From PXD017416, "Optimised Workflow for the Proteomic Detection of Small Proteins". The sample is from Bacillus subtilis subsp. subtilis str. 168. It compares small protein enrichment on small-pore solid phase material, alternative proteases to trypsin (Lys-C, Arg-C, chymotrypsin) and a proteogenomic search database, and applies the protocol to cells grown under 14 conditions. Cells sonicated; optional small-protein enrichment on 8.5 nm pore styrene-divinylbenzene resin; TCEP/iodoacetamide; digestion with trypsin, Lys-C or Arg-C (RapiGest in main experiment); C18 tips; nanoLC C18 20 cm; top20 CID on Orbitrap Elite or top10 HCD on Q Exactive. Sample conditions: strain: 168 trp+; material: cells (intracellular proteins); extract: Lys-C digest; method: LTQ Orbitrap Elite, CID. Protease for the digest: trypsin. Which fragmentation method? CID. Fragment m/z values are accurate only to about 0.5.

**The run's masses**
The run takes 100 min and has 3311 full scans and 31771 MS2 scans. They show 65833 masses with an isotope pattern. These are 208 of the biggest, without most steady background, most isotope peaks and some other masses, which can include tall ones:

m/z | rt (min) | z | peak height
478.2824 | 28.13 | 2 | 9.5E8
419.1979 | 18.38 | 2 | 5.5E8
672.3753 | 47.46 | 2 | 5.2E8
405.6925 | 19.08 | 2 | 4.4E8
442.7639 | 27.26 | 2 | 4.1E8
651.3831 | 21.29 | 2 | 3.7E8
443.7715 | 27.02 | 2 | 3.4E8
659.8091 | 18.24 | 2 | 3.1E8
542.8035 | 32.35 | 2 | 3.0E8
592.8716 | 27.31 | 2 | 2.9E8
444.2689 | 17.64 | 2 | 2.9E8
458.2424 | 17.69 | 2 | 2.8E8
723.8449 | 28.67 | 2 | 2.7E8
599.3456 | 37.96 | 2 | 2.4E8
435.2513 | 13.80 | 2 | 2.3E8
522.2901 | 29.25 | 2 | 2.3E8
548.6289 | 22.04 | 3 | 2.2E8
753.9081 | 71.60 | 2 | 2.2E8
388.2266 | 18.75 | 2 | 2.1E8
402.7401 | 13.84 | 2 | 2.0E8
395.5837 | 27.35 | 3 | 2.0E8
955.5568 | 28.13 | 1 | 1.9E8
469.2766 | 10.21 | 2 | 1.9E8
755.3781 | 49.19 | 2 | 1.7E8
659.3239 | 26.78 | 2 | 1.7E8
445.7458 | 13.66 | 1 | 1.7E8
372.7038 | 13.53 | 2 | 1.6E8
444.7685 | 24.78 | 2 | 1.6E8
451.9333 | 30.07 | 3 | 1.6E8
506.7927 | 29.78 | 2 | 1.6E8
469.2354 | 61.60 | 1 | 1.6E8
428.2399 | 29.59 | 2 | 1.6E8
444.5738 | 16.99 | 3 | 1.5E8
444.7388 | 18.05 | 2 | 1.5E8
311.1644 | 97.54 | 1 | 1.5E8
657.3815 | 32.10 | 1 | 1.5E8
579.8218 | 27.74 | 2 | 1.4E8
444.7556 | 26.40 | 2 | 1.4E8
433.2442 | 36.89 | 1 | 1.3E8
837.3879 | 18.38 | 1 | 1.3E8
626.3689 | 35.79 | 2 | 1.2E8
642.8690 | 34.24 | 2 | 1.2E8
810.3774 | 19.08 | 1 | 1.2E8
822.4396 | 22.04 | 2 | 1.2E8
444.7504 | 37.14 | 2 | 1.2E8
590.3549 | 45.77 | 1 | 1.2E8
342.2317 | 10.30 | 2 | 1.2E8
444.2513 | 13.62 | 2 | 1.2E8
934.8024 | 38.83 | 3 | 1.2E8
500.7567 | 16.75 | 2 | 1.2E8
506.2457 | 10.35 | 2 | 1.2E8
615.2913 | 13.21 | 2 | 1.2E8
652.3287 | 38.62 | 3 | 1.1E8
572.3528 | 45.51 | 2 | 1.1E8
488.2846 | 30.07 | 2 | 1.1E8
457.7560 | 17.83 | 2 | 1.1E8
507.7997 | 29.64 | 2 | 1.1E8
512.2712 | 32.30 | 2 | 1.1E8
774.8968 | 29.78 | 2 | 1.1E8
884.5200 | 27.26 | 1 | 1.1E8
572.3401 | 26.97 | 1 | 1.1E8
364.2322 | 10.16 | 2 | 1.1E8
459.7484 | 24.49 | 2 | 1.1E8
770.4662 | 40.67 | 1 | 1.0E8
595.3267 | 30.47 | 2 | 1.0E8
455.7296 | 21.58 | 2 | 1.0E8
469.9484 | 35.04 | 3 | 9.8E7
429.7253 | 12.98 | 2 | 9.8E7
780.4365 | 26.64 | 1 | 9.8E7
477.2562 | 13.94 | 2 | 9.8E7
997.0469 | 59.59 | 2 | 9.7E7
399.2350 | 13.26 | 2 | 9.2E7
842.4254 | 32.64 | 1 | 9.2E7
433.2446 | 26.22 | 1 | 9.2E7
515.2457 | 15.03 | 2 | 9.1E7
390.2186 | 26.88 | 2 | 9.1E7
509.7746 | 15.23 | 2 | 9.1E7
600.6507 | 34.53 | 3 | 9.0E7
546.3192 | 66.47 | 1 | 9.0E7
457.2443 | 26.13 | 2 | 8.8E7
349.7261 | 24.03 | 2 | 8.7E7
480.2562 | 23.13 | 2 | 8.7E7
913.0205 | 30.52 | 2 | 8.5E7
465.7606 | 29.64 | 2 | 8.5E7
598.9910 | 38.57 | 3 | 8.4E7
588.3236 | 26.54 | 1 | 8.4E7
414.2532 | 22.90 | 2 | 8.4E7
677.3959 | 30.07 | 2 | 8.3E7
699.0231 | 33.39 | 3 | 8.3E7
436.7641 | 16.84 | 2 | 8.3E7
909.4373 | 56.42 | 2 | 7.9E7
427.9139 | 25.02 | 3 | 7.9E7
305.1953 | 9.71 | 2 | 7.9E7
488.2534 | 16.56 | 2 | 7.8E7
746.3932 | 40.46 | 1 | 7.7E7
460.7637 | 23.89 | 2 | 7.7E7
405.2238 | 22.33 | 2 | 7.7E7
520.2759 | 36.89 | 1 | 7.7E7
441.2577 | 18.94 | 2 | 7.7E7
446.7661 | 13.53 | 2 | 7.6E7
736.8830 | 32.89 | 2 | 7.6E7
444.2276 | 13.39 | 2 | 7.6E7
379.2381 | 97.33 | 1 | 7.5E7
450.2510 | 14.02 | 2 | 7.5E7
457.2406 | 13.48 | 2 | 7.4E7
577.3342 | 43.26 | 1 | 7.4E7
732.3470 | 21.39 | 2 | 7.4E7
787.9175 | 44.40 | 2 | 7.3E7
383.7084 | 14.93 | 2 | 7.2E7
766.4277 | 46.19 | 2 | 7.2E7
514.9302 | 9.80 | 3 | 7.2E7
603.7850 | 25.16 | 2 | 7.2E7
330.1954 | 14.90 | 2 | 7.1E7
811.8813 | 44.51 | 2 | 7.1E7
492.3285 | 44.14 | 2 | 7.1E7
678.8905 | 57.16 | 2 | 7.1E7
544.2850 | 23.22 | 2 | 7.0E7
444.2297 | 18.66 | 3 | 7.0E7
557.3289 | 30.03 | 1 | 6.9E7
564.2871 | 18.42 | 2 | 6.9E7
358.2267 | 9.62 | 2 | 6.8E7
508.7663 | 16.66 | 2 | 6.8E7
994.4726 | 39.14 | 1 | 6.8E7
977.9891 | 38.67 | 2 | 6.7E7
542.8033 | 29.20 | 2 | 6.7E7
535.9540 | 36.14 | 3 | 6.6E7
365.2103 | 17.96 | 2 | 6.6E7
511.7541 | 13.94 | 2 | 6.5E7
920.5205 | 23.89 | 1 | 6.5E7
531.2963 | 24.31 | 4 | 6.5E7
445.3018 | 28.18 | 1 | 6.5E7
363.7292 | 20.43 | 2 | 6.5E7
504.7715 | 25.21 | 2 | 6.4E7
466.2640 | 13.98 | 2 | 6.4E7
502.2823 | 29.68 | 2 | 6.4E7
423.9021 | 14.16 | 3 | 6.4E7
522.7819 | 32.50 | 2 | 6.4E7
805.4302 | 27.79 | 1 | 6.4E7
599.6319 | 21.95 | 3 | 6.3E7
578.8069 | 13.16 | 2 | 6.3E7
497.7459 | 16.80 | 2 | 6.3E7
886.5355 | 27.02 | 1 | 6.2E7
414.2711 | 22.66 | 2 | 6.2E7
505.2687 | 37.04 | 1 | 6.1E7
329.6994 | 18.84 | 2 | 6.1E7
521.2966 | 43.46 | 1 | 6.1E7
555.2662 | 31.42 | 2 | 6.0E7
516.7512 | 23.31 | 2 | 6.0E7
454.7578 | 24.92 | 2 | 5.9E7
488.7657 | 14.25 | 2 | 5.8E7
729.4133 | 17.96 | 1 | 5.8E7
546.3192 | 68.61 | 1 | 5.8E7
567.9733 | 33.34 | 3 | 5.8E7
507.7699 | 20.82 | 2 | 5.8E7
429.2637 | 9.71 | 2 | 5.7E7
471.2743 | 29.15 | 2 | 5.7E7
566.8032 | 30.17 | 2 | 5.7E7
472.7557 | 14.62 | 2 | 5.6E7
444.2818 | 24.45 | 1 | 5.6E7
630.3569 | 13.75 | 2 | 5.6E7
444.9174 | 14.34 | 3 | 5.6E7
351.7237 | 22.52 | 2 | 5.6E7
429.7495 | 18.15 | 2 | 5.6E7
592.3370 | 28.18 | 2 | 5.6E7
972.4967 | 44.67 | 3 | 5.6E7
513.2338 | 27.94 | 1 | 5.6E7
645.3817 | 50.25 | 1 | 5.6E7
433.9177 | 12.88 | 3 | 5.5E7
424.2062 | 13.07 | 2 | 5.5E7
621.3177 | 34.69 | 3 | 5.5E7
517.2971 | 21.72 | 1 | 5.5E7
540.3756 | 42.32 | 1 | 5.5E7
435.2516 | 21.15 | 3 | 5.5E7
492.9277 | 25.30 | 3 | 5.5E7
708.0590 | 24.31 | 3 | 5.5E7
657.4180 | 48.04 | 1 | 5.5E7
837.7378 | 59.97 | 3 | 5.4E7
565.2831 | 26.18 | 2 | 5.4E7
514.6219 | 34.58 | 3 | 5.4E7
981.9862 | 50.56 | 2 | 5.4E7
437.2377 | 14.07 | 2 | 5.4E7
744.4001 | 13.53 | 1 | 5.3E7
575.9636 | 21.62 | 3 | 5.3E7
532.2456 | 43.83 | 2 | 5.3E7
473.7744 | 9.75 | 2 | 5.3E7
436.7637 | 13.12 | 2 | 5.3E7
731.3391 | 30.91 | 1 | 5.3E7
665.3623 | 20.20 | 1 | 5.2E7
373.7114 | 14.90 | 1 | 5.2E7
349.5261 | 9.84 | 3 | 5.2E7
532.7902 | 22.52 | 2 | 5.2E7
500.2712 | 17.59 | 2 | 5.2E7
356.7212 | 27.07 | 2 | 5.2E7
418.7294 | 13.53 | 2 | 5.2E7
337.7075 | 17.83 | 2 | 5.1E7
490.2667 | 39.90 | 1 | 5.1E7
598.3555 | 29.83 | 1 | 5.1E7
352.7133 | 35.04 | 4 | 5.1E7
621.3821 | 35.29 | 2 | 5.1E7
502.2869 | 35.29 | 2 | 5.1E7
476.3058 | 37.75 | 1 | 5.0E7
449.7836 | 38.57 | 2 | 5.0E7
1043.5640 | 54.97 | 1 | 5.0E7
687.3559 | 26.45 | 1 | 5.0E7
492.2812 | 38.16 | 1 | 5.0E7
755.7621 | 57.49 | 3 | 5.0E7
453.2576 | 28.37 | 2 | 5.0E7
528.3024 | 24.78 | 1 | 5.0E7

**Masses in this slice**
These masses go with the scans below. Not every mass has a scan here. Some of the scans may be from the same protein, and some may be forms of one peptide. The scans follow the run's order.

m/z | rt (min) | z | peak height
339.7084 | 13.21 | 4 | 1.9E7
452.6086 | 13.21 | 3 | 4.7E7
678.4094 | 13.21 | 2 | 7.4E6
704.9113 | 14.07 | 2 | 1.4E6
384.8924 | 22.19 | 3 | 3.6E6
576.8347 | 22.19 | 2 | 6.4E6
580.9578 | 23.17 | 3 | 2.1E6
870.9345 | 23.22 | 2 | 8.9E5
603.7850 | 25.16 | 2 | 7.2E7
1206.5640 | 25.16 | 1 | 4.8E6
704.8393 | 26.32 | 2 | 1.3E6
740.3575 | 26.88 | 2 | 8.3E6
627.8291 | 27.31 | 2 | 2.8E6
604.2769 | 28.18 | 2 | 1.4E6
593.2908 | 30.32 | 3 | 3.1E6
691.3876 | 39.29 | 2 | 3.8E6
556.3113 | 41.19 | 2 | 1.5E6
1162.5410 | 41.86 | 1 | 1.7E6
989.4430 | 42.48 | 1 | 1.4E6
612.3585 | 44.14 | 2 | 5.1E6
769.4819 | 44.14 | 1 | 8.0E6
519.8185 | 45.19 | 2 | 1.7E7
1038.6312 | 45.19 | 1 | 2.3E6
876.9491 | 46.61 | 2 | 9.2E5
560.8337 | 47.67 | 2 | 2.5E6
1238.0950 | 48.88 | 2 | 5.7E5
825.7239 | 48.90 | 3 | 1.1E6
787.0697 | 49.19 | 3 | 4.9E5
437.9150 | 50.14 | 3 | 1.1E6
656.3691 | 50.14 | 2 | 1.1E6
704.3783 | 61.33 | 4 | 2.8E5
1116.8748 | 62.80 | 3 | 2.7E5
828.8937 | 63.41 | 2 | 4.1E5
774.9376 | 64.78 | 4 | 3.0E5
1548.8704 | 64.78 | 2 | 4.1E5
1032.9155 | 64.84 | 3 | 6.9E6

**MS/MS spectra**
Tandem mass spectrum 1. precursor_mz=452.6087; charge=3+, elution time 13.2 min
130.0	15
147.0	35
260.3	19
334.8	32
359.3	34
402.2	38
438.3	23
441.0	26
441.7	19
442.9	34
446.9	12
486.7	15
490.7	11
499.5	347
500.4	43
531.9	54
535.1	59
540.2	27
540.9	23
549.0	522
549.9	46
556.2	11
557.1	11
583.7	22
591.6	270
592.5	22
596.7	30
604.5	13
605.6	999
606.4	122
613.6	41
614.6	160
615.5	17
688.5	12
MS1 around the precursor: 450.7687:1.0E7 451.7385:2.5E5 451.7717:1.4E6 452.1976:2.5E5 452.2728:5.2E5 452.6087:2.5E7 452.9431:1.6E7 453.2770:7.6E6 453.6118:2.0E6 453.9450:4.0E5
Suggested sequence: LNRGARTVEVLK (99%)
Protein: ATP synthase subunit alpha (atpA, P37808)
Assigned peaks: 605.6 b11^2; 549.0 b10^2; 499.5 b9^2; 147.0 y1; 359.3 y3; 334.8 b6^2; 688.5 y6

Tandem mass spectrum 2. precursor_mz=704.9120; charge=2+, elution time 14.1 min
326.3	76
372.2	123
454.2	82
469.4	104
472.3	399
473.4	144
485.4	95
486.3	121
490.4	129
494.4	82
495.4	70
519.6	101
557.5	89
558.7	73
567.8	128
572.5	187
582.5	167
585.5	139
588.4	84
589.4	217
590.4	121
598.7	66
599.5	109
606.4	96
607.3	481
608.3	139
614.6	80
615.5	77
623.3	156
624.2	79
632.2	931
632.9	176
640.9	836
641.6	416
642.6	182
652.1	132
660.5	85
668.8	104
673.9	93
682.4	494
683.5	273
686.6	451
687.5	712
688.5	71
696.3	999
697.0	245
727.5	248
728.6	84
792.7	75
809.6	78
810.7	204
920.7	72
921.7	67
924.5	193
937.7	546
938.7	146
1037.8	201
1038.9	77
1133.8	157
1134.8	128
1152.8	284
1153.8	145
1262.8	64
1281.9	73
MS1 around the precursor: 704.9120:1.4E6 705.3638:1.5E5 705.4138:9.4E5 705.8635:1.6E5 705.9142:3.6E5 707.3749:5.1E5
Suggested sequence: KQDLNKPLPVEK (99%)
Protein: ATP synthase subunit alpha (atpA, P37808)
Assigned peaks: 696.3 precursor-H2O^2; 632.2 b11^2 or y11-H2O^2; 640.9 y11^2; 937.7 b8; 682.4 y6; 472.3 y4; 1152.8 y10; 683.5 y6+i; 727.5 b6; 810.7 y7; 1037.8 y9; 924.5 y8; 582.5 b5-NH3; 1133.8 b10; 938.7 b8+i; 1153.8 y10+i; 473.4 y4+i; 585.5 y5; 372.2 b3; 599.5 b5; 469.4 b8^2; 519.6 y9^2; 485.4 b4; 728.6 b6+i; 1038.9 y9+i; 792.7 y7-H2O; 920.7 b8-NH3

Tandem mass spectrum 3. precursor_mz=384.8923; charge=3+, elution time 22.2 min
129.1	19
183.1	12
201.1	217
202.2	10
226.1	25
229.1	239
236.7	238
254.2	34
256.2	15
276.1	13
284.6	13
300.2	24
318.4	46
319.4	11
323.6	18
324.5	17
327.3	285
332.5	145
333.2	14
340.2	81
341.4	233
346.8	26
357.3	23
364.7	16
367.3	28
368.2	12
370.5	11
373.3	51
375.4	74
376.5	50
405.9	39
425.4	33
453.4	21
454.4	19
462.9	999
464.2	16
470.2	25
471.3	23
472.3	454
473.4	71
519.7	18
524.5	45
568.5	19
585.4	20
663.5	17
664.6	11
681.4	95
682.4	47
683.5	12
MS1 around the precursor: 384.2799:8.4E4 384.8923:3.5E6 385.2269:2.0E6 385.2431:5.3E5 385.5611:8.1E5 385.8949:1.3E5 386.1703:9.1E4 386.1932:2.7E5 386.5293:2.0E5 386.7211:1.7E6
Compared with scan 2, this peptide measures about 256.15 Da lighter. Recurring here: that scan's y4 and y5. Moved by the same mass, divided by the ion's charge: that scan's b4 to 229.1 (b2 here), b6 to 471.3 (b4 here), b8 to 681.4 (b6 here), b8^2 to 341.4 (b6^2 here).
Suggested sequence: DLNKPLPVEK (99%)
Protein: ATP synthase subunit alpha (atpA, P37808)
Assigned peaks: 462.9 y8^2; 472.3 y4; 229.1 b2; 341.4 b6^2; 201.1 a2; 681.4 b6; 375.4 y3; 473.4 y4+i; 405.9 y7^2; 471.3 b4; 357.3 y3-H2O; 585.4 y5

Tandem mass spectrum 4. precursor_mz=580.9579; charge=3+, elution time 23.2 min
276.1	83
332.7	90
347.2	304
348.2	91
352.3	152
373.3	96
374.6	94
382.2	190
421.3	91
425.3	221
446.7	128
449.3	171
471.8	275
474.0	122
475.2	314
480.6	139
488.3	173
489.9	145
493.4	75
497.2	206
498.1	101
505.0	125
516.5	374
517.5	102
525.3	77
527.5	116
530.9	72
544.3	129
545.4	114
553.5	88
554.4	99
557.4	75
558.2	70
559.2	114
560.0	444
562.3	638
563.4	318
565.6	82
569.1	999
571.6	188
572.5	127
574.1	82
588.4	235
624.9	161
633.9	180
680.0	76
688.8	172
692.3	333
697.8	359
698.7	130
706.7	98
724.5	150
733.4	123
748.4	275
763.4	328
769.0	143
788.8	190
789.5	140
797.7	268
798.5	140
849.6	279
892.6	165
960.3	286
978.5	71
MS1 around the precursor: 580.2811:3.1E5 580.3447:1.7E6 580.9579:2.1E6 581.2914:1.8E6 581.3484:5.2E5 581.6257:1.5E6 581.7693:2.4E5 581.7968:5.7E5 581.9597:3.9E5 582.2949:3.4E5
Suggested sequence: SVRTTFAETC[+57.0215]LQAEK (99%)
Protein: Phosphoserine phosphatase (serB, P94512)
Assigned peaks: 697.8 b12^2; 692.3 b6; 763.4 b7; 475.2 y4; 347.2 y3; 748.4 y6; 588.4 y5; 425.3 y7^2; 497.2 b9^2; 382.2 b7^2; 633.9 b11^2; 488.3 b9-H2O^2; 892.6 b8; 724.5 b13-H2O^2; 489.9 y8^2; 446.7 b8^2; 733.4 b13^2; 276.1 y2; 525.3 y9^2; 978.5 y8

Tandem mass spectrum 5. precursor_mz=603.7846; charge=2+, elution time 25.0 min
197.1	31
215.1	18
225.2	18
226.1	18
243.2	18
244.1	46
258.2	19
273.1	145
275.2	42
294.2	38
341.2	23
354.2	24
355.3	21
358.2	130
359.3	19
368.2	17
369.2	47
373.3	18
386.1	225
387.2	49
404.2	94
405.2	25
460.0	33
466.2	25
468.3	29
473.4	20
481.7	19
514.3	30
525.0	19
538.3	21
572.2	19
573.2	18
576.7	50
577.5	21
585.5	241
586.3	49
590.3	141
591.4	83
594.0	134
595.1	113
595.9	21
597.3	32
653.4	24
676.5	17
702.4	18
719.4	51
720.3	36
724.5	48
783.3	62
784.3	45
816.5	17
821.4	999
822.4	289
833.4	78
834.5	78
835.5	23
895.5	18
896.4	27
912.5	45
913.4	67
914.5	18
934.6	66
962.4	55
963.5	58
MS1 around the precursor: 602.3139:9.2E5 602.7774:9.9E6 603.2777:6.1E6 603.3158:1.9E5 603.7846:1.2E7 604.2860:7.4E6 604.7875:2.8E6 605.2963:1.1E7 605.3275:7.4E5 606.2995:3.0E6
Suggested sequence: TGNLPADEDFK (99%)
Protein: ATP synthase subunit alpha (atpA, P37808)
Assigned peaks: 821.4 y7; 822.4 y7+i; 386.1 b4; 273.1 b3; 358.2 a4; 913.4 b9; 934.6 y8; 387.2 b4+i; 724.5 y6; 369.2 b4-NH3; 294.2 y2; 896.4 b9-NH3; 466.2 b5-NH3; 653.4 y5; 538.3 y4; 914.5 b9+i

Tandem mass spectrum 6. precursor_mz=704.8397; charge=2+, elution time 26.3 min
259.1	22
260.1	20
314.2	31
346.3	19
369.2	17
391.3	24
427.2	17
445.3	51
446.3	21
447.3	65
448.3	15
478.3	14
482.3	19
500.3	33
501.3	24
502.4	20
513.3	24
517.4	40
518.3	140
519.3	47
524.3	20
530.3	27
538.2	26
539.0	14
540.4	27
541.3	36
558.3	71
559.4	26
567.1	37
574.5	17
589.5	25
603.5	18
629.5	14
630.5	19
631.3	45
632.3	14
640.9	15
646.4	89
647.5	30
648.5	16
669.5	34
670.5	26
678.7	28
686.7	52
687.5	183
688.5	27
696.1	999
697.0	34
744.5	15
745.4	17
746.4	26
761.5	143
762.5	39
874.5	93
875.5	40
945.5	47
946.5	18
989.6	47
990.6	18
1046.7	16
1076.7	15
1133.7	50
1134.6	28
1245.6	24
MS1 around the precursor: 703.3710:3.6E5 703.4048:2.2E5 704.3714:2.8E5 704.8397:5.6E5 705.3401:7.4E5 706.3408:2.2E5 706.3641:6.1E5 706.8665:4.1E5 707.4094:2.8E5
Suggested sequence: QFGSDLDQATQAK (99%)
Protein: ATP synthase subunit alpha (atpA, P37808)
Assigned peaks: 696.1 precursor-H2O^2; 761.5 y7; 518.3 y5; 874.5 y8; 646.4 y6; 447.3 y4; 1133.7 y11; 519.3 y5+i; 989.6 y9; 945.5 b9-NH3; 631.3 b6-NH3; 875.5 y8+i; 517.4 b5-H2O; 762.5 y7+i; 500.3 y5-H2O; 647.5 y6+i; 1134.6 y11+i; 746.4 b7-NH3; 1245.6 b12-NH3; 259.1 b2-NH3; 346.3 y3; 990.6 y9+i; 946.5 b9-NH3+i; 745.4 b7-H2O; 448.3 y4+i; 632.3 b6-NH3+i

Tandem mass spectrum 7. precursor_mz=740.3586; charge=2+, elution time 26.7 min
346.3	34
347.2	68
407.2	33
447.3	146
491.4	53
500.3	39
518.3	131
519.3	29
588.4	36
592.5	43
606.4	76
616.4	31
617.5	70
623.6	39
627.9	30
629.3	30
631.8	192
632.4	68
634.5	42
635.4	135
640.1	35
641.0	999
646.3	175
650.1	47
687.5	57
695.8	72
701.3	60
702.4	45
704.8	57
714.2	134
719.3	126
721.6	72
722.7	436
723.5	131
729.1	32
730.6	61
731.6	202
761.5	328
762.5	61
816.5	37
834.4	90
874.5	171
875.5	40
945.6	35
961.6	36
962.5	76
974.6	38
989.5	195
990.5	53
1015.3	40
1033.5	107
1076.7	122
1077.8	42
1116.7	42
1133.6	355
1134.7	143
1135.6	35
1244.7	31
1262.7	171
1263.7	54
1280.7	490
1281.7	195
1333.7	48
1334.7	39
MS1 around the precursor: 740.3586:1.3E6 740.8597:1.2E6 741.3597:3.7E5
Compared with scan 6, this peptide measures about 71.04 Da heavier. The peaks in common include scan 6's y3, y4, y5, y6, y7, y8, y9 and y11.
Suggested sequence: AQFGSDLDQATQAK (99%)
Protein: ATP synthase subunit alpha (atpA, P37808)
Assigned peaks: 641.0 y12^2; 1280.7 y12; 1133.6 y11; 761.5 y7; 731.6 precursor-H2O^2; 989.5 y9; 1281.7 y12+i; 646.3 y6; 874.5 y8; 1262.7 b12 or y12-H2O; 447.3 y4; 1134.7 y11+i; 518.3 y5; 719.3 b7; 1076.7 y10; 1033.5 b10; 834.4 b8; 962.5 b9; 606.4 b6; 347.2 b3; 762.5 y7+i; 701.3 b7-H2O; 990.5 y9+i; 491.4 b5; 1333.7 b13; 1077.8 y10+i; 875.5 y8+i; 500.3 y5-H2O; 1334.7 b13+i; 816.5 b8-H2O; 588.4 b6-H2O; 346.3 y3; 1244.7 b12-H2O; 629.3 y6-NH3; 519.3 y5+i

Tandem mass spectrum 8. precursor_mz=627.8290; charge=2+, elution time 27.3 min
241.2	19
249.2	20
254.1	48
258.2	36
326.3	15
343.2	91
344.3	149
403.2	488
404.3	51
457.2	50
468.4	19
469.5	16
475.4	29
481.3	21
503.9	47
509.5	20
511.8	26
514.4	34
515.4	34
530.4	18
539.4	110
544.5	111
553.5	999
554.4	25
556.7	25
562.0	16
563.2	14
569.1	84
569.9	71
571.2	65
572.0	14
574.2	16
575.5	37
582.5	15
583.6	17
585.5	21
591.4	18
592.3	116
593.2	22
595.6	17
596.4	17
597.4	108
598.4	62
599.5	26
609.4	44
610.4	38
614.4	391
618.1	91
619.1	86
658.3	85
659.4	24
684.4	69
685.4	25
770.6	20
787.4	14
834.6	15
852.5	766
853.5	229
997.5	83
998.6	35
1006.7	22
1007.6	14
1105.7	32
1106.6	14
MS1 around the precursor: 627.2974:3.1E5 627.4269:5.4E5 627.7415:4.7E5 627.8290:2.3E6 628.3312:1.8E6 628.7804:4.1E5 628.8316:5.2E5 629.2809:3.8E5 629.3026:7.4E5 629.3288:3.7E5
Suggested sequence: TRPIESPAPGVM (99%)
Protein: ATP synthase subunit alpha (atpA, P37808)
Assigned peaks: 553.5 b11^2; 852.5 b8; 403.2 y4; 853.5 b8+i; 544.5 b11-H2O^2; 597.4 b5; 658.3 y7; 997.5 y10; 684.4 b6; 571.2 y6; 404.3 y4+i; 457.2 y5-NH3; 258.2 b2; 998.6 y10+i; 1105.7 b11; 685.4 b6+i; 659.4 y7+i; 1006.7 b10; 1007.6 b10+i; 1106.6 b11+i

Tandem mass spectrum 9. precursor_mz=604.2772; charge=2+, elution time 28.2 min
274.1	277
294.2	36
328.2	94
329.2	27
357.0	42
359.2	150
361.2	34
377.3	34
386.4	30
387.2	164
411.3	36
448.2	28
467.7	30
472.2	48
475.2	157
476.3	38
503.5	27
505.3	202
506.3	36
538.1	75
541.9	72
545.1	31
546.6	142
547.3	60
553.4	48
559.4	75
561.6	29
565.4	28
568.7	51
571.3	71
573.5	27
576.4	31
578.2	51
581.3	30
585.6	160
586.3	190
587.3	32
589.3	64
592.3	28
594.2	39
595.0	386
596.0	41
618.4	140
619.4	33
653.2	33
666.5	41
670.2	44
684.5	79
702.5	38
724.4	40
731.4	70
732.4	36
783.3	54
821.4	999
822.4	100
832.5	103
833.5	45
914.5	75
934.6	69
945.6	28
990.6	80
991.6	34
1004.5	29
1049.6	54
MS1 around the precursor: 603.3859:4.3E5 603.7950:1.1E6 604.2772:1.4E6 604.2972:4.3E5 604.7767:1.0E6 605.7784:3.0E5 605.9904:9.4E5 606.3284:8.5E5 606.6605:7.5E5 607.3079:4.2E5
Relative to scan 5, this peptide measures about 0.99 Da heavier. Recurring here: scan 5's y2, y6, y7 and y8.
Suggested sequence: TGN[+0.9840]LPADEDFK (98%)
Protein: ATP synthase subunit alpha (atpA, P37808)
Assigned peaks: 821.4 y7; 595.0 precursor-H2O^2; 274.1 b3; 387.2 b4; 359.2 a4; 822.4 y7+i; 914.5 b9; 934.6 y8; 1049.6 y9; 670.2 b7; 724.4 y6; 294.2 y2

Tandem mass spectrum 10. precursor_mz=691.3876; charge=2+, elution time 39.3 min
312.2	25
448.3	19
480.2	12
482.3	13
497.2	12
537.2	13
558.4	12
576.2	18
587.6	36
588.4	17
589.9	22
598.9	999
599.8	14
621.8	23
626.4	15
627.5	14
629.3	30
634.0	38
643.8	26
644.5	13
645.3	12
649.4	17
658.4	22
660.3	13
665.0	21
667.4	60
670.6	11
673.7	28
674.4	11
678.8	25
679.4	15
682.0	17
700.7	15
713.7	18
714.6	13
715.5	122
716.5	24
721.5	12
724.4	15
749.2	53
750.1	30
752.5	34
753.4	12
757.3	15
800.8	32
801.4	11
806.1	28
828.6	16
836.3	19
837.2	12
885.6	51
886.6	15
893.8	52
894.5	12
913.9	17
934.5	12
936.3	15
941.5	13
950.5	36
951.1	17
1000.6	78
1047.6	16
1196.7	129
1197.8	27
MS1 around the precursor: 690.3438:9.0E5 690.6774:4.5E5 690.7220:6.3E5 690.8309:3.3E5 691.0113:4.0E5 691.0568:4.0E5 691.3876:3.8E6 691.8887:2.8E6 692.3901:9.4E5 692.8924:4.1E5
Suggested sequence: GQPVDGLGPILTSK (99%)
Protein: ATP synthase subunit alpha (atpA, P37808)
Assigned peaks: 598.9 y12^2; 1196.7 y12; 715.5 y7; 1000.6 y10; 667.4 b7; 885.6 y9; 1197.8 y12+i; 716.5 y7+i; 658.4 y6; 589.9 y12-H2O^2; 886.6 y9+i

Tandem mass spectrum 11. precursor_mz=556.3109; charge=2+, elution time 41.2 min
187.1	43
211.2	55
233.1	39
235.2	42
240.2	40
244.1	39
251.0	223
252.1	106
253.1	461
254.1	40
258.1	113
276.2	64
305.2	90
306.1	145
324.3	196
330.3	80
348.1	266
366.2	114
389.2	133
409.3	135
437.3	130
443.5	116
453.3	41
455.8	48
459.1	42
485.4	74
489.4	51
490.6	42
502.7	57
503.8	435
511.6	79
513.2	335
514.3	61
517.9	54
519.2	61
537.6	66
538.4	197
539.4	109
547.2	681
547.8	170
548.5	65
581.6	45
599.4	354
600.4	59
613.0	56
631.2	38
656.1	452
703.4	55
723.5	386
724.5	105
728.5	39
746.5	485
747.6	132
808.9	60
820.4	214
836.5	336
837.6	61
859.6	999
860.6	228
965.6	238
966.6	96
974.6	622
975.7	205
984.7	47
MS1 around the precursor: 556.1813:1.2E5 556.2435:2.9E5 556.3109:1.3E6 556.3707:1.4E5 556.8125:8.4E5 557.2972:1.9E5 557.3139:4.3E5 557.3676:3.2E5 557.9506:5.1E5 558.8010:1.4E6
Suggested sequence: HDLFPILEK (99%)
Protein: Phosphoserine phosphatase (serB, P94512)
Assigned peaks: 859.6 y7; 547.2 precursor-H2O^2; 974.6 y8; 746.5 y6; 253.1 b2; 723.5 b6; 599.4 y5; 836.5 b7; 513.2 b4; 348.1 b3-H2O; 965.6 b8; 860.6 y7+i; 975.7 y8+i; 389.2 y3; 747.6 y6+i; 366.2 b3; 258.1 y2-H2O; 724.5 b6+i; 966.6 b8+i; 276.2 y2; 837.6 b7+i; 514.3 b4+i; 600.4 y5+i; 235.2 b2-H2O; 728.5 y6-H2O

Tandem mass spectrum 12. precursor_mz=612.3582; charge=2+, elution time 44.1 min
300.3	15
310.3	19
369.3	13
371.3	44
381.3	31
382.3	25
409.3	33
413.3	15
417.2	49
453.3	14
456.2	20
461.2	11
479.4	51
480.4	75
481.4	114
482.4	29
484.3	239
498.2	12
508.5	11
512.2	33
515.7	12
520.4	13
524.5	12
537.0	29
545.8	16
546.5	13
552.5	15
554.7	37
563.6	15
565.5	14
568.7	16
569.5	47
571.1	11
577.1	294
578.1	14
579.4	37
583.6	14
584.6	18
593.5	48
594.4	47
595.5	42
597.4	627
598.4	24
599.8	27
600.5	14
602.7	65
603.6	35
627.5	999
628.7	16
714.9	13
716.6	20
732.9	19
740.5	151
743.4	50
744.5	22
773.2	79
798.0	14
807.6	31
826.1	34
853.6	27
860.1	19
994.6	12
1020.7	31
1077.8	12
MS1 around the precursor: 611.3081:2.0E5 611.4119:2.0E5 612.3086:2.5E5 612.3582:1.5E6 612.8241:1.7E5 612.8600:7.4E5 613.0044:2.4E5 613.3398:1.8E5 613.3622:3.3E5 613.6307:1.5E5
Suggested sequence: AIDALIPIGRGQ (99%)
Protein: ATP synthase subunit alpha (atpA, P37808)
Assigned peaks: 627.5 y6; 597.4 b6; 577.1 y11^2; 484.3 b5; 740.5 y7; 417.2 y4; 569.5 a6; 371.3 b4; 579.4 b6-H2O; 807.6 b8; 1020.7 b10; 853.6 y8; 598.4 b6+i; 456.2 a5

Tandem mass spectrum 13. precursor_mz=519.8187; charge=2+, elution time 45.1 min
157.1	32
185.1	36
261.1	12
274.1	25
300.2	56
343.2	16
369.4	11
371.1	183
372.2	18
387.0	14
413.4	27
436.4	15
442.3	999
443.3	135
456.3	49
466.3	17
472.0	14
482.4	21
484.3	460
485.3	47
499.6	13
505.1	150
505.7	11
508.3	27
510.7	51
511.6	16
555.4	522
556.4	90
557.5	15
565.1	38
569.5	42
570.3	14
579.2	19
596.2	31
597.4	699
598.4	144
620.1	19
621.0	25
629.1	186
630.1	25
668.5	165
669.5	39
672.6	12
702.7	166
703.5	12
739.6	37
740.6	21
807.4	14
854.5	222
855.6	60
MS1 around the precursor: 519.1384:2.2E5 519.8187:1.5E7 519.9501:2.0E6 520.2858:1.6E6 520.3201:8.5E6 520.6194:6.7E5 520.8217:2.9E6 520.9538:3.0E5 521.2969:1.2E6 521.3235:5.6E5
Compared with scan 12, this peptide measures about 185.08 Da lighter. Recurring here: that scan's b4, b5 and b6. Moved by the same mass: that scan's y6 to 442.3 (y4 here), y7 to 555.4 (y5 here), y8 to 668.5 (y6 here).
Suggested sequence: AIDALIPIGR (99%)
Protein: ATP synthase subunit alpha (atpA, P37808)
Assigned peaks: 442.3 y4; 597.4 b6; 555.4 y5; 484.3 b5; 854.5 y8; 371.1 b4; 668.5 y6; 598.4 b6+i; 443.3 y4+i; 556.4 y5+i; 855.6 y8+i; 300.2 b3; 510.7 precursor-H2O^2; 456.3 a5; 485.3 b5+i; 669.5 y6+i; 739.6 y7; 185.1 b2; 740.6 y7+i; 372.2 b4+i

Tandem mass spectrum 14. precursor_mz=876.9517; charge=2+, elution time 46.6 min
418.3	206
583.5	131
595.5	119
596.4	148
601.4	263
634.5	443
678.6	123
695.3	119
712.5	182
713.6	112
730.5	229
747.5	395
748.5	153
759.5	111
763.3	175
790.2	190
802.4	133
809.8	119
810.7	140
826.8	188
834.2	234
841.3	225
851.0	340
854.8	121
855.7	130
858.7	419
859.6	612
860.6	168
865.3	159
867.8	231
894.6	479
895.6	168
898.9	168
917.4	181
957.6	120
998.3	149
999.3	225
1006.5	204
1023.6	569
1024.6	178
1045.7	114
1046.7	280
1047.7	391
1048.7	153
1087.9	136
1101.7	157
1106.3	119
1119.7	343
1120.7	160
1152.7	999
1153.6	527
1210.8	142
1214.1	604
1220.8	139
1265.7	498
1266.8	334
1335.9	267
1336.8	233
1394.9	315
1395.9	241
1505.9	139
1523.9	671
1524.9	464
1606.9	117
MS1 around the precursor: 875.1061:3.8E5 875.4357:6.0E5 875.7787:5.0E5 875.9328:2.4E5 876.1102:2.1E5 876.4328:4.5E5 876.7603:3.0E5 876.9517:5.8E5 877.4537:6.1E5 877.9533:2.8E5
Suggested sequence: TKEEIEQ[+0.9840]FLTDSLAK (98%)
Protein: Thioredoxin-like protein YtpP (ytpP, O34357)
Assigned peaks: 1152.7 y10; 1523.9 y13; 859.6 b7; 1023.6 y9; 1153.6 y10+i; 1265.7 y11; 894.6 y8; 1524.9 y13+i; 634.5 y6; 747.5 y7; 1119.7 b9; 1266.8 y11+i; 1394.9 y12; 601.4 b5; 1395.9 y12+i; 730.5 b6; 418.3 y4; 1006.5 b8; 826.8 y14^2; 712.5 b6-H2O; 1024.6 y9+i; 895.6 y8+i; 860.6 b7+i; 1120.7 b9+i; 1101.7 b9-H2O; 748.5 y7+i; 1220.8 b10; 583.5 b5-H2O; 1606.9 b14

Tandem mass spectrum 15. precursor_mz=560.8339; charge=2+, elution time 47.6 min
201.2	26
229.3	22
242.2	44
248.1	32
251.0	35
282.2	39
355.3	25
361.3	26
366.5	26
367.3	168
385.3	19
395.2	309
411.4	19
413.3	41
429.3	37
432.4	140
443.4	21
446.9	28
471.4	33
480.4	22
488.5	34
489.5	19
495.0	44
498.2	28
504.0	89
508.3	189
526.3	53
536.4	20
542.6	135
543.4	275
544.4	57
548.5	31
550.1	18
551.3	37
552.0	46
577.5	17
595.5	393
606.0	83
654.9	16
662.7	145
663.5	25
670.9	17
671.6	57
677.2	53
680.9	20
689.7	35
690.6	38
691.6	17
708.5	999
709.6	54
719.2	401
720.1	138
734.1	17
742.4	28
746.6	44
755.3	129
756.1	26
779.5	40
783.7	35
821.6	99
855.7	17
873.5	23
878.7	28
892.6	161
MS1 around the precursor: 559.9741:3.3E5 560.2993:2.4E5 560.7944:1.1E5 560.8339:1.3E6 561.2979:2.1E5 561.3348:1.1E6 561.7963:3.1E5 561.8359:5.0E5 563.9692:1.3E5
Suggested sequence: Q[+0.9840]VAILYALTK (99%)
Protein: ATP synthase subunit alpha (atpA, P37808)
Assigned peaks: 708.5 y6; 595.5 y5; 395.2 b4-H2O; 508.3 b5-H2O; 892.6 y8; 432.4 y4; 821.6 y7; 709.6 y6+i; 526.3 b5; 413.3 b4; 282.2 b3-H2O; 248.1 y2; 742.4 b7-H2O; 446.9 y8^2; 361.3 y3; 201.2 a2; 873.5 b8; 229.3 b2

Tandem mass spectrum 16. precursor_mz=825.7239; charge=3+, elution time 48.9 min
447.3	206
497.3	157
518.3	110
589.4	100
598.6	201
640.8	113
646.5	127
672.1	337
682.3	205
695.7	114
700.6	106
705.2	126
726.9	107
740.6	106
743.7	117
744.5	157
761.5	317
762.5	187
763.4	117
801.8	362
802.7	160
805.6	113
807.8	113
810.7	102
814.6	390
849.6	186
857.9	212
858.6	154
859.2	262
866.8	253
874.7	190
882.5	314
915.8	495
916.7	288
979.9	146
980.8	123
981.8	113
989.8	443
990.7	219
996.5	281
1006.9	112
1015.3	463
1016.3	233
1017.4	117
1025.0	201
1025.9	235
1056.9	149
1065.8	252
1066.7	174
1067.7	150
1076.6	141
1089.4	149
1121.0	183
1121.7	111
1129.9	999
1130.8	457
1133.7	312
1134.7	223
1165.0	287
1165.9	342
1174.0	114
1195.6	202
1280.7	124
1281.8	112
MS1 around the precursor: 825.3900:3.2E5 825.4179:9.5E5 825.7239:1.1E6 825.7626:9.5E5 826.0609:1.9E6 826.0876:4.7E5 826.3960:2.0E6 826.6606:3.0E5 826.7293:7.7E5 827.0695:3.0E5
Against scan 7, the neutral mass is about 995.45 Da heavier. Shared peaks include scan 7's y6, y7, y8, y9, y10, y11, y12 and y12^2.
Suggested sequence: SYRELEAFAQFGSDLDQATQAK (90%)
Protein: ATP synthase subunit alpha (atpA, P37808)
Assigned peaks: 1129.9 b20^2; 915.8 b16^2; 1015.3 b18^2; 989.8 y9; 801.8 b14^2; 672.1 b11^2; 761.5 y7; 1133.7 y11; 996.5 b8; 1065.8 b19^2; 1134.7 y11+i; 990.7 y9+i; 857.9 b15^2; 447.3 y4; 1195.6 b10; 598.6 b10^2; 874.7 y8; 762.5 y7+i; 849.6 b7 or y16^2; 979.9 b17^2; 1076.6 y10; 646.5 y6; 705.2 y13^2; 1280.7 y12; 640.8 y12^2; 1281.8 y12+i; 518.3 y5 or b4-H2O; 700.6 b12^2; 740.6 y14^2

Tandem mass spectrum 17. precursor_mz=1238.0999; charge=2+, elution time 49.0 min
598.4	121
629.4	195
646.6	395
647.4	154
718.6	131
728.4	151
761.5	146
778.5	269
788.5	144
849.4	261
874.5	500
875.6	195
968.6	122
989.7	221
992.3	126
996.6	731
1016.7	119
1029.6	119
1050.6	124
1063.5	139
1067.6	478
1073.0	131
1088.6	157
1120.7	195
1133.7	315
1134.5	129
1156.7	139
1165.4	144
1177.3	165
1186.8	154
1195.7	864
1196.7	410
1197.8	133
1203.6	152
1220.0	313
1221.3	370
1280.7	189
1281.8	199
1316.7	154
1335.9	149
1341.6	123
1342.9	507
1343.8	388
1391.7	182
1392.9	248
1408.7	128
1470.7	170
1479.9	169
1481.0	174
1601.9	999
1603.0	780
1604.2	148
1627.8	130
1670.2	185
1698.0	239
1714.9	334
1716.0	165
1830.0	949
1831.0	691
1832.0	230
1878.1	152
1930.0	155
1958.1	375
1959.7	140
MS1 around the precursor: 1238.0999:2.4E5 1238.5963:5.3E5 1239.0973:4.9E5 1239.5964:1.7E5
The same neutral mass as scan 16, in a different charge state and at about the same time. Shared peaks include scan 16's b8, b10, y6, y8, y9, y11 and y12.
Suggested sequence: SYRELEAFAQFGSDLDQATQAK (99%)
Protein: ATP synthase subunit alpha (atpA, P37808)
Assigned peaks: 1601.9 b14; 1830.0 b16; 1195.7 b10; 1603.0 b14+i; 996.6 b8; 1831.0 b16+i; 1342.9 b11; 874.5 y8; 1067.6 b9; 1196.7 b10+i; 646.6 y6; 1343.8 b11+i; 1958.1 b17; 1714.9 b15; 1133.7 y11; 778.5 b6; 1698.0 y16; 989.7 y9; 875.6 y8+i; 629.4 y6-NH3; 1280.7 y12; 1481.0 y14+i; 1479.9 y14; 1716.0 b15+i; 647.4 y6+i; 761.5 y7 or b6-NH3; 1165.4 b21^2; 1134.5 y11+i; 1408.7 y13; 1050.6 b9-NH3; 968.6 a8

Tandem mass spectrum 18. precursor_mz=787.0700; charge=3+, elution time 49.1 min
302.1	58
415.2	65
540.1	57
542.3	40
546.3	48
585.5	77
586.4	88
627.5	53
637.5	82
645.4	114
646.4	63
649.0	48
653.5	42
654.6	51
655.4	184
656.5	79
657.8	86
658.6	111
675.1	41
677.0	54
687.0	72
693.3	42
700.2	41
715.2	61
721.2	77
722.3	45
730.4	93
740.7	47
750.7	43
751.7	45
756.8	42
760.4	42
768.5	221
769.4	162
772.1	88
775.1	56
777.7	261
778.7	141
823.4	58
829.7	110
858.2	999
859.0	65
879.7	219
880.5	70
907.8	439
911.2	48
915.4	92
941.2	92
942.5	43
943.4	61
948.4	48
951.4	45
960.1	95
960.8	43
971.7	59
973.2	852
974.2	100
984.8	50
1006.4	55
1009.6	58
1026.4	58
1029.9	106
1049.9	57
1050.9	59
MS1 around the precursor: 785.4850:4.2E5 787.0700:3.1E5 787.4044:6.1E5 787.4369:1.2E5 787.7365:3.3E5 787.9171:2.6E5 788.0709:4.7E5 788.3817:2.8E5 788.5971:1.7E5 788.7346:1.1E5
Suggested sequence: DDAIMVGDNLNTDILGASRAGIK (90%)
Protein: Phosphoserine phosphatase (serB, P94512)
Assigned peaks: 858.2 y17^2; 973.2 y19^2; 907.8 y18^2; 645.4 b6; 658.6 y13^2; 829.7 y16^2 or b16^2; 1029.9 y20^2; 772.1 y15^2; 415.2 b4; 646.4 b6+i; 302.1 b3; 1026.4 b10-H2O; 546.3 b5

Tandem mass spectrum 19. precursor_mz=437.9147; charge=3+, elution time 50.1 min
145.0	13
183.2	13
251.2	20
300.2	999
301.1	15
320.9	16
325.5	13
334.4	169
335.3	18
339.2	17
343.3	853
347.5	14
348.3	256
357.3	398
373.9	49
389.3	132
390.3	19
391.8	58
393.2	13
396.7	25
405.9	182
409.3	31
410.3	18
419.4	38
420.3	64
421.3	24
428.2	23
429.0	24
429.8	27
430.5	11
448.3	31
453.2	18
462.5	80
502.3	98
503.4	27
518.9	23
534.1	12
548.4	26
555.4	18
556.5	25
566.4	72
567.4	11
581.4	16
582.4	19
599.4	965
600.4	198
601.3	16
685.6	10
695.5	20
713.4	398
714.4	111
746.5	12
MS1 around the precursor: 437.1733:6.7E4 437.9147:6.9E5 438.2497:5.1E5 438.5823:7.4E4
Relative to scan 11, this peptide measures about 200.12 Da heavier. Shared peaks include scan 11's y3, y5 and y6. Moved by the same mass: scan 11's b3 to 566.4 (b5 here), b4 to 713.4 (b6 here).
Suggested sequence: SLHDLFPILEK (99%)
Protein: Phosphoserine phosphatase (serB, P94512)
Assigned peaks: 300.2 y5^2; 599.4 y5; 357.3 b6^2; 713.4 b6; 348.3 b6-H2O^2; 600.4 y5+i; 405.9 b7^2; 389.3 y3; 714.4 b6+i; 502.3 y4; 462.5 b8^2; 566.4 b5; 373.9 y6^2; 503.4 y4+i; 396.7 b7-H2O^2; 556.5 y9^2; 518.9 b9^2; 390.3 y3+i; 746.5 y6; 567.4 b5+i

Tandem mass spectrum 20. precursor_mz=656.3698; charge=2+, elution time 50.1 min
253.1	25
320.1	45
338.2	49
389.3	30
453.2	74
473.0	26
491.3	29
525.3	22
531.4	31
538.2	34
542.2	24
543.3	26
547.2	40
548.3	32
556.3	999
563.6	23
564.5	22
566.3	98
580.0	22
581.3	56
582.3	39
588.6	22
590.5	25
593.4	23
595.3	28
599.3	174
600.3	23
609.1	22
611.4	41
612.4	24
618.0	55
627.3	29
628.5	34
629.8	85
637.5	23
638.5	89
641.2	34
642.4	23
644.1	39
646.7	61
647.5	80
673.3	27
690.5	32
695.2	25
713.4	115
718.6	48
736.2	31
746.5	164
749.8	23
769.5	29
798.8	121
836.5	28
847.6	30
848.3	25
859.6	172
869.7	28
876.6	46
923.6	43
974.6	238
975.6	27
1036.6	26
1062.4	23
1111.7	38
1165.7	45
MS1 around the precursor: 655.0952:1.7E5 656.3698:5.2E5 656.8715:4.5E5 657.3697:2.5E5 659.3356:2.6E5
Same neutral mass as scan 19, at another charge and at about the same time. Shared peaks include that scan's b5, b6, y3, y5, y6 and y9^2.
Suggested sequence: SLHDLFPILEK (99%)
Protein: Phosphoserine phosphatase (serB, P94512)
Assigned peaks: 556.3 y9^2; 974.6 y8; 599.3 y5; 859.6 y7; 746.5 y6; 713.4 b6; 566.3 b5; 453.2 b4; 338.2 b3; 320.1 b3-H2O; 1165.7 b10; 923.6 b8; 1111.7 y9; 389.3 y3; 975.6 y8+i; 1036.6 b9; 600.3 y5+i

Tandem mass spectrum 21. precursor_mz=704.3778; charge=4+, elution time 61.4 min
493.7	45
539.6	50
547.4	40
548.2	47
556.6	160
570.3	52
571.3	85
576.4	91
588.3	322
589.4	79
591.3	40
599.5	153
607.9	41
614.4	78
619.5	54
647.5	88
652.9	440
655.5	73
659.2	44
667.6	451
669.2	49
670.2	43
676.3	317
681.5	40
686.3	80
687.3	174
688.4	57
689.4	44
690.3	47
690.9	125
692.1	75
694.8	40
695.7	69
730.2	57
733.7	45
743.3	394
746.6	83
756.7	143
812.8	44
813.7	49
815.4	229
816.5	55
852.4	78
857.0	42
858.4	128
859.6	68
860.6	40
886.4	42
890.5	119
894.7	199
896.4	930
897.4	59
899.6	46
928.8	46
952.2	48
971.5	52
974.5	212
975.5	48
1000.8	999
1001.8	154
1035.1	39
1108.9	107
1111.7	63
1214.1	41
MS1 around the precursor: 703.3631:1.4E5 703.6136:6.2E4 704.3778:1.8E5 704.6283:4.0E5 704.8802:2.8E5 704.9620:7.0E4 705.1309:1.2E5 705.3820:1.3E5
Compared with scan 20, the neutral mass is about 1502.76 Da heavier. The peaks in common include that scan's y5, y6, y8, y9 and y9^2.
Suggested sequence: KNETDVKPDYIISSLHDLFPILEK (99%)
Protein: Phosphoserine phosphatase (serB, P94512)
Assigned peaks: 1000.8 y17^2; 896.4 y23^3; 667.6 y17^3; 743.3 y19^3 or b13-H2O^2; 588.3 b5; 815.4 b7; 974.5 y8; 894.7 y15^2; 687.3 b6; 556.6 y9^2; 599.5 y5; 756.7 y13^2; 858.4 y22^3; 1108.9 b19^2; 571.3 b5-NH3; 746.6 y6; 589.4 b5+i; 1111.7 y9; 688.4 b6+i; 816.5 b7+i; 570.3 b5-H2O; 975.5 y8+i; 952.2 y16^2; 1035.1 b18^2

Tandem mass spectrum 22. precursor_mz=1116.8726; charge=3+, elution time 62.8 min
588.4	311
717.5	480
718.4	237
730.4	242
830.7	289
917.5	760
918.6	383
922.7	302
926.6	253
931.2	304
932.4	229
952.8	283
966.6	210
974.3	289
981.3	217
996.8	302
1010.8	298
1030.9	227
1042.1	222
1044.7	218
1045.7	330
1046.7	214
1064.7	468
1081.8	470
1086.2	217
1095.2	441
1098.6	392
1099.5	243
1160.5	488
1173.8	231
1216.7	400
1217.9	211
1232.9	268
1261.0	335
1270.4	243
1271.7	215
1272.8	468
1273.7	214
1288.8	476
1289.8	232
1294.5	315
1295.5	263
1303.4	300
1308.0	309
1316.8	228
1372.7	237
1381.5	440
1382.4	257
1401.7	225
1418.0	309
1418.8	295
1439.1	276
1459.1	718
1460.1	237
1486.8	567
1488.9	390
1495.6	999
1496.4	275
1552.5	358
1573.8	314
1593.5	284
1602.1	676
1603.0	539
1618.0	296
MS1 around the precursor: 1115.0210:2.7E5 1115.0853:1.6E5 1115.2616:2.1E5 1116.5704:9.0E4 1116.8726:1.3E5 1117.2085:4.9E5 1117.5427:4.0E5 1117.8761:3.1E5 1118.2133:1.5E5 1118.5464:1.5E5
Suggested sequence: DLGFNTLLERLGEDSAEAEQDQSLEDINVK (99%)
Protein: DNA polymerase I (polA, O34996)
Assigned peaks: 1495.6 b27^2; 917.5 y8; 1459.1 y26^2; 1602.1 b29^2; 1160.5 y10; 717.5 y6; 1288.8 y11; 1272.8 b11; 1095.2 b20^2; 1381.5 b25^2; 1216.7 b22^2; 1488.9 y13; 918.6 y8+i; 1552.5 b28^2; 1045.7 y9; 1294.5 y23^2; 1573.8 b14; 588.4 y5; 1418.0 y12; 931.2 b17^2; 1010.8 y18^2; 830.7 y7; 1439.1 b26^2; 730.4 b13^2; 718.4 y6+i; 1289.8 y11+i; 1173.8 y21^2; 1316.8 b24^2; 1401.7 y25^2; 1086.2 b20-H2O^2; 1271.7 y11-NH3; 1273.7 b11+i; 1046.7 y9+i; 966.6 b18^2

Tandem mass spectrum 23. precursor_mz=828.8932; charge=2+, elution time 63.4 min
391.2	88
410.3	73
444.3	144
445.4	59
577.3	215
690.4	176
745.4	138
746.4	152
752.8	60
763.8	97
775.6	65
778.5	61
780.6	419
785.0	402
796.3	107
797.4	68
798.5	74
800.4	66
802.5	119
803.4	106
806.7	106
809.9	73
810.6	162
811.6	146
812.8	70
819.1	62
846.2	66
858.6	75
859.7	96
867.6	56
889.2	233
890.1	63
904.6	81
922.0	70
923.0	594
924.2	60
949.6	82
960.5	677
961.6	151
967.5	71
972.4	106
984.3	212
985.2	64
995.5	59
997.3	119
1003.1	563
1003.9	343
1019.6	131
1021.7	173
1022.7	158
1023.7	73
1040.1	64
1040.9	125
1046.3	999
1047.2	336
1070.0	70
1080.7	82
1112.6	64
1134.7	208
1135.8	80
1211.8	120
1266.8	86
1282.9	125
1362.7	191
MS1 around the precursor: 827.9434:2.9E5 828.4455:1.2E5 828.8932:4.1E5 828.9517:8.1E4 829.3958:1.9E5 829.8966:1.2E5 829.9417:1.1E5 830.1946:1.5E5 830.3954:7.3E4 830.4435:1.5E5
Suggested sequence: FFDLDDTLLWDEK (99%)
Protein: Phosphoserine phosphatase (serB, P94512)
Assigned peaks: 577.3 y4; 1134.7 y9; 1362.7 y11; 690.4 y5; 746.4 y12-H2O^2; 1019.6 y8; 391.2 y3; 1266.8 b10; 949.6 b8-H2O; 904.6 y7; 1135.8 y9+i; 410.3 b3; 967.5 b8

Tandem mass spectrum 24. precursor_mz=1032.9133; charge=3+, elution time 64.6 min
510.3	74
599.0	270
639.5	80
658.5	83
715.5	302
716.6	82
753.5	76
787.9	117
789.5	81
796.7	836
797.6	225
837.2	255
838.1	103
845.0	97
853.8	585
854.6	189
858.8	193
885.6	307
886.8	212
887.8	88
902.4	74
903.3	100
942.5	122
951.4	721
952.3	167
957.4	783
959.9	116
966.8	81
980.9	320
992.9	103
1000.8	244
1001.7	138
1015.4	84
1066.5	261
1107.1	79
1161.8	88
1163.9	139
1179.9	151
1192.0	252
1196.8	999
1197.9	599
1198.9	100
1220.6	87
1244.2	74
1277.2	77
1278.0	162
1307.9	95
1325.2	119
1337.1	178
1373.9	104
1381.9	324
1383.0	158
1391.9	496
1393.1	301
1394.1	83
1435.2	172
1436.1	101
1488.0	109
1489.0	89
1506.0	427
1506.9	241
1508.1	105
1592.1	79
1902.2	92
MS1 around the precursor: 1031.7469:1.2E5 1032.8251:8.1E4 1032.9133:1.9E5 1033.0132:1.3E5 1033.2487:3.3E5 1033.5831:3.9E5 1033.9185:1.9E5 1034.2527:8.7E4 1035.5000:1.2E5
Against scan 10, this peptide measures about 1714.96 Da heavier. The peaks in common include that scan's y6, y7, y9, y10, y12 and y12^2.
Suggested sequence: EVPVGEELIGRIVNPLGQPVDGLGPILTSK (99%)
Protein: ATP synthase subunit alpha (atpA, P37808)
Assigned peaks: 1196.8 y12; 796.7 y16^2; 951.4 b18^2; 1197.9 y12+i; 853.8 y17^2; 1391.9 b13; 1506.0 b14; 1381.9 y14 or b27^2; 885.6 y9; 715.5 y7; 1393.1 b13+i; 599.0 y12^2; 1066.5 y21^2; 1192.0 b23^2; 1000.8 y10; 1506.9 b14+i; 886.8 y9+i; 858.8 b16^2; 1337.1 y26^2; 1435.2 y28^2; 1001.7 y10+i; 1325.2 b26^2; 959.9 y19^2; 1488.0 b14-H2O; 1373.9 b13-H2O; 903.3 y18^2; 1489.0 b14-H2O+i; 1161.8 b11-H2O; 1220.6 b24^2; 658.5 y6; 716.6 y7+i; 1592.1 y16; 1107.1 b21^2; 753.5 b14^2; 1244.2 y24^2

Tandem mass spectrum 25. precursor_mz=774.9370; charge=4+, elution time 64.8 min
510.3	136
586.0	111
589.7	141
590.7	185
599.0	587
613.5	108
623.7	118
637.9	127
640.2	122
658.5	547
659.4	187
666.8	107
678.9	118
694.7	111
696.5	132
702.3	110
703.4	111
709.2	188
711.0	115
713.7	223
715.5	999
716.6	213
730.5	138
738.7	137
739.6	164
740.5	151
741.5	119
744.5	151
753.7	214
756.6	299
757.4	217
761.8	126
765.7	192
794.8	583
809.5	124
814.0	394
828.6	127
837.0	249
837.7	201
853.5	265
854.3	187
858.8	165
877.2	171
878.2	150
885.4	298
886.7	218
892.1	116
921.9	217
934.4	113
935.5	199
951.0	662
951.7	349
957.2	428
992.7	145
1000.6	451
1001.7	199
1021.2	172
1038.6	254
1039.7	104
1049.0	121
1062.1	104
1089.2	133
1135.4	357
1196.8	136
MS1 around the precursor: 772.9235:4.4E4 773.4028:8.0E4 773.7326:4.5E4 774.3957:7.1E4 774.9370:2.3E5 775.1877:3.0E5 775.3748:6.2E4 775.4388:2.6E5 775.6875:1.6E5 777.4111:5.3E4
Same neutral mass as scan 24, in a different charge state and at about the same time. The peaks in common include that scan's b16^2, b18^2, y6, y7, y10, y12 and y12^2.
Suggested sequence: EVPVGEELIGRIVNPLGQPVDGLGPILTSK (99%)
Protein: ATP synthase subunit alpha (atpA, P37808)
Assigned peaks: 715.5 y7; 951.0 b18^2; 599.0 y12^2; 658.5 y6; 1000.6 y10; 957.2 y28^3; 1135.4 b22^2; 853.5 b8 or y17^2; 716.6 y7+i; 1001.7 y10+i; 659.4 y6+i; 858.8 b16^2; 1196.8 y12; 696.5 b13^2; 828.6 y8

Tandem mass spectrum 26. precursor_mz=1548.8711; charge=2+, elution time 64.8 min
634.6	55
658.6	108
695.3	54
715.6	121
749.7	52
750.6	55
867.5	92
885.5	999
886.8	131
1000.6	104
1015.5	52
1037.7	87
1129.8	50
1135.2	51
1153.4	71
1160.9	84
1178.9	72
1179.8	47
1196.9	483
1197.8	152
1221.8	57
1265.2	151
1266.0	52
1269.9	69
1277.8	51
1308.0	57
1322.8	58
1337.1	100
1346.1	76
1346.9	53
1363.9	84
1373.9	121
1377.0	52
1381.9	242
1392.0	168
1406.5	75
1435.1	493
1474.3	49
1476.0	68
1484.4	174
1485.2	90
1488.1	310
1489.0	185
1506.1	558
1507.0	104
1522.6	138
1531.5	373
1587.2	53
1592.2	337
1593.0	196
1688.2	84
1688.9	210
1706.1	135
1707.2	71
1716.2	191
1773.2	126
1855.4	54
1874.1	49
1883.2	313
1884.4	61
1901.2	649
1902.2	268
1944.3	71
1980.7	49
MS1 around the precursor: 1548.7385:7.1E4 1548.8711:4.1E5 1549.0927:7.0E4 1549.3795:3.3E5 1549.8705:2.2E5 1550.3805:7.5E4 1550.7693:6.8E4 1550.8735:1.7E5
Same neutral mass as scan 25, at another charge and at about the same time. Recurring here: scan 25's y6, y7, y10 and y12.
Suggested sequence: EVPVGEELIGRIVNPLGQPVDGLGPILTSK (99%)
Protein: ATP synthase subunit alpha (atpA, P37808)
Assigned peaks: 885.5 y9; 1901.2 b18; 1506.1 b14; 1435.1 y28^2; 1196.9 y12; 1592.2 y16; 1883.2 b18-H2O; 1488.1 b14-H2O; 1902.2 b18+i; 1381.9 y14; 1716.2 b16; 1484.4 y29^2; 1392.0 b13; 1197.8 y12+i; 1706.1 y17; 1773.2 b17; 715.6 y7; 1373.9 b13-H2O; 658.6 y6; 1000.6 y10; 1507.0 b14+i; 1337.1 y26^2; 1037.7 y20^2; 1688.2 a16 or y17-H2O; 1363.9 a13 or y14-H2O; 1178.9 y12-H2O; 1707.2 y17+i; 1884.4 b18-H2O+i; 1308.0 y13-NH3

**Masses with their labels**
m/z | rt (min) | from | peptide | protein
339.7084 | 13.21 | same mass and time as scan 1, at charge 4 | LNRGARTVEVLK | atpA
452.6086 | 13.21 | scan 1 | LNRGARTVEVLK | atpA
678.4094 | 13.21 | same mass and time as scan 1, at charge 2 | LNRGARTVEVLK | atpA
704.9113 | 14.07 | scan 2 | KQDLNKPLPVEK | atpA
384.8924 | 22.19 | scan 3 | DLNKPLPVEK | atpA
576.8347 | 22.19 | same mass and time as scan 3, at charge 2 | DLNKPLPVEK | atpA
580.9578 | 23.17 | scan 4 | SVRTTFAETC[+57.0215]LQAEK | serB
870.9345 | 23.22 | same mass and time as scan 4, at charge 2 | SVRTTFAETC[+57.0215]LQAEK | serB
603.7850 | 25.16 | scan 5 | TGNLPADEDFK | atpA
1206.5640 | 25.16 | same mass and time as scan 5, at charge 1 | TGNLPADEDFK | atpA
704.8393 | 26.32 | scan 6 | QFGSDLDQATQAK | atpA
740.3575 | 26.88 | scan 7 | AQFGSDLDQATQAK | atpA
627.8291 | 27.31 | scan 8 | TRPIESPAPGVM | atpA
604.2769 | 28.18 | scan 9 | TGN[+0.9840]LPADEDFK | atpA
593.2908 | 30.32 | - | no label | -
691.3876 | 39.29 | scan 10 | GQPVDGLGPILTSK | atpA
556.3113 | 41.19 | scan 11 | HDLFPILEK | serB
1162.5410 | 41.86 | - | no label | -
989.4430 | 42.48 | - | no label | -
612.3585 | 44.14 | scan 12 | AIDALIPIGRGQ | atpA
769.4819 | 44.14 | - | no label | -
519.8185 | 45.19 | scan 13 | AIDALIPIGR | atpA
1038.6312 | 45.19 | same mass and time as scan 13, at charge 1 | AIDALIPIGR | atpA
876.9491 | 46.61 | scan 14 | TKEEIEQ[+0.9840]FLTDSLAK | ytpP
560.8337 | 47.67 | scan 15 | Q[+0.9840]VAILYALTK | atpA
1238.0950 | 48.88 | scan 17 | SYRELEAFAQFGSDLDQATQAK | atpA
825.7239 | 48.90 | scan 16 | SYRELEAFAQFGSDLDQATQAK | atpA
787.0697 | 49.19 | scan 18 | DDAIMVGDNLNTDILGASRAGIK | serB
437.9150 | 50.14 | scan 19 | SLHDLFPILEK | serB
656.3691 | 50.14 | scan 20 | SLHDLFPILEK | serB
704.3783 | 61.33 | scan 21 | KNETDVKPDYIISSLHDLFPILEK | serB
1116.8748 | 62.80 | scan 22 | DLGFNTLLERLGEDSAEAEQDQSLEDINVK | polA
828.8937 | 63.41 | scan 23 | FFDLDDTLLWDEK | serB
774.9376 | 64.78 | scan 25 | EVPVGEELIGRIVNPLGQPVDGLGPILTSK | atpA
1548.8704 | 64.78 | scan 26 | EVPVGEELIGRIVNPLGQPVDGLGPILTSK | atpA
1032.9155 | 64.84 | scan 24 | EVPVGEELIGRIVNPLGQPVDGLGPILTSK | atpA

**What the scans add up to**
- Scans 1, 2, 3, 5, 6, 7, 8, 9, 10, 12, 13, 15, 16, 17, 24, 25 and 26: 13 peptides of ATP synthase subunit alpha (atpA, P37808). These scans cover residues 96-137, 152-163, 388-442 and 478-488 of its 502 residues.
- Scans 4, 11, 18, 19, 20, 21 and 23: 6 peptides of Phosphoserine phosphatase (serB, P94512). These scans cover residues 5-32, 205-227 and 237-260 of its 260 residues.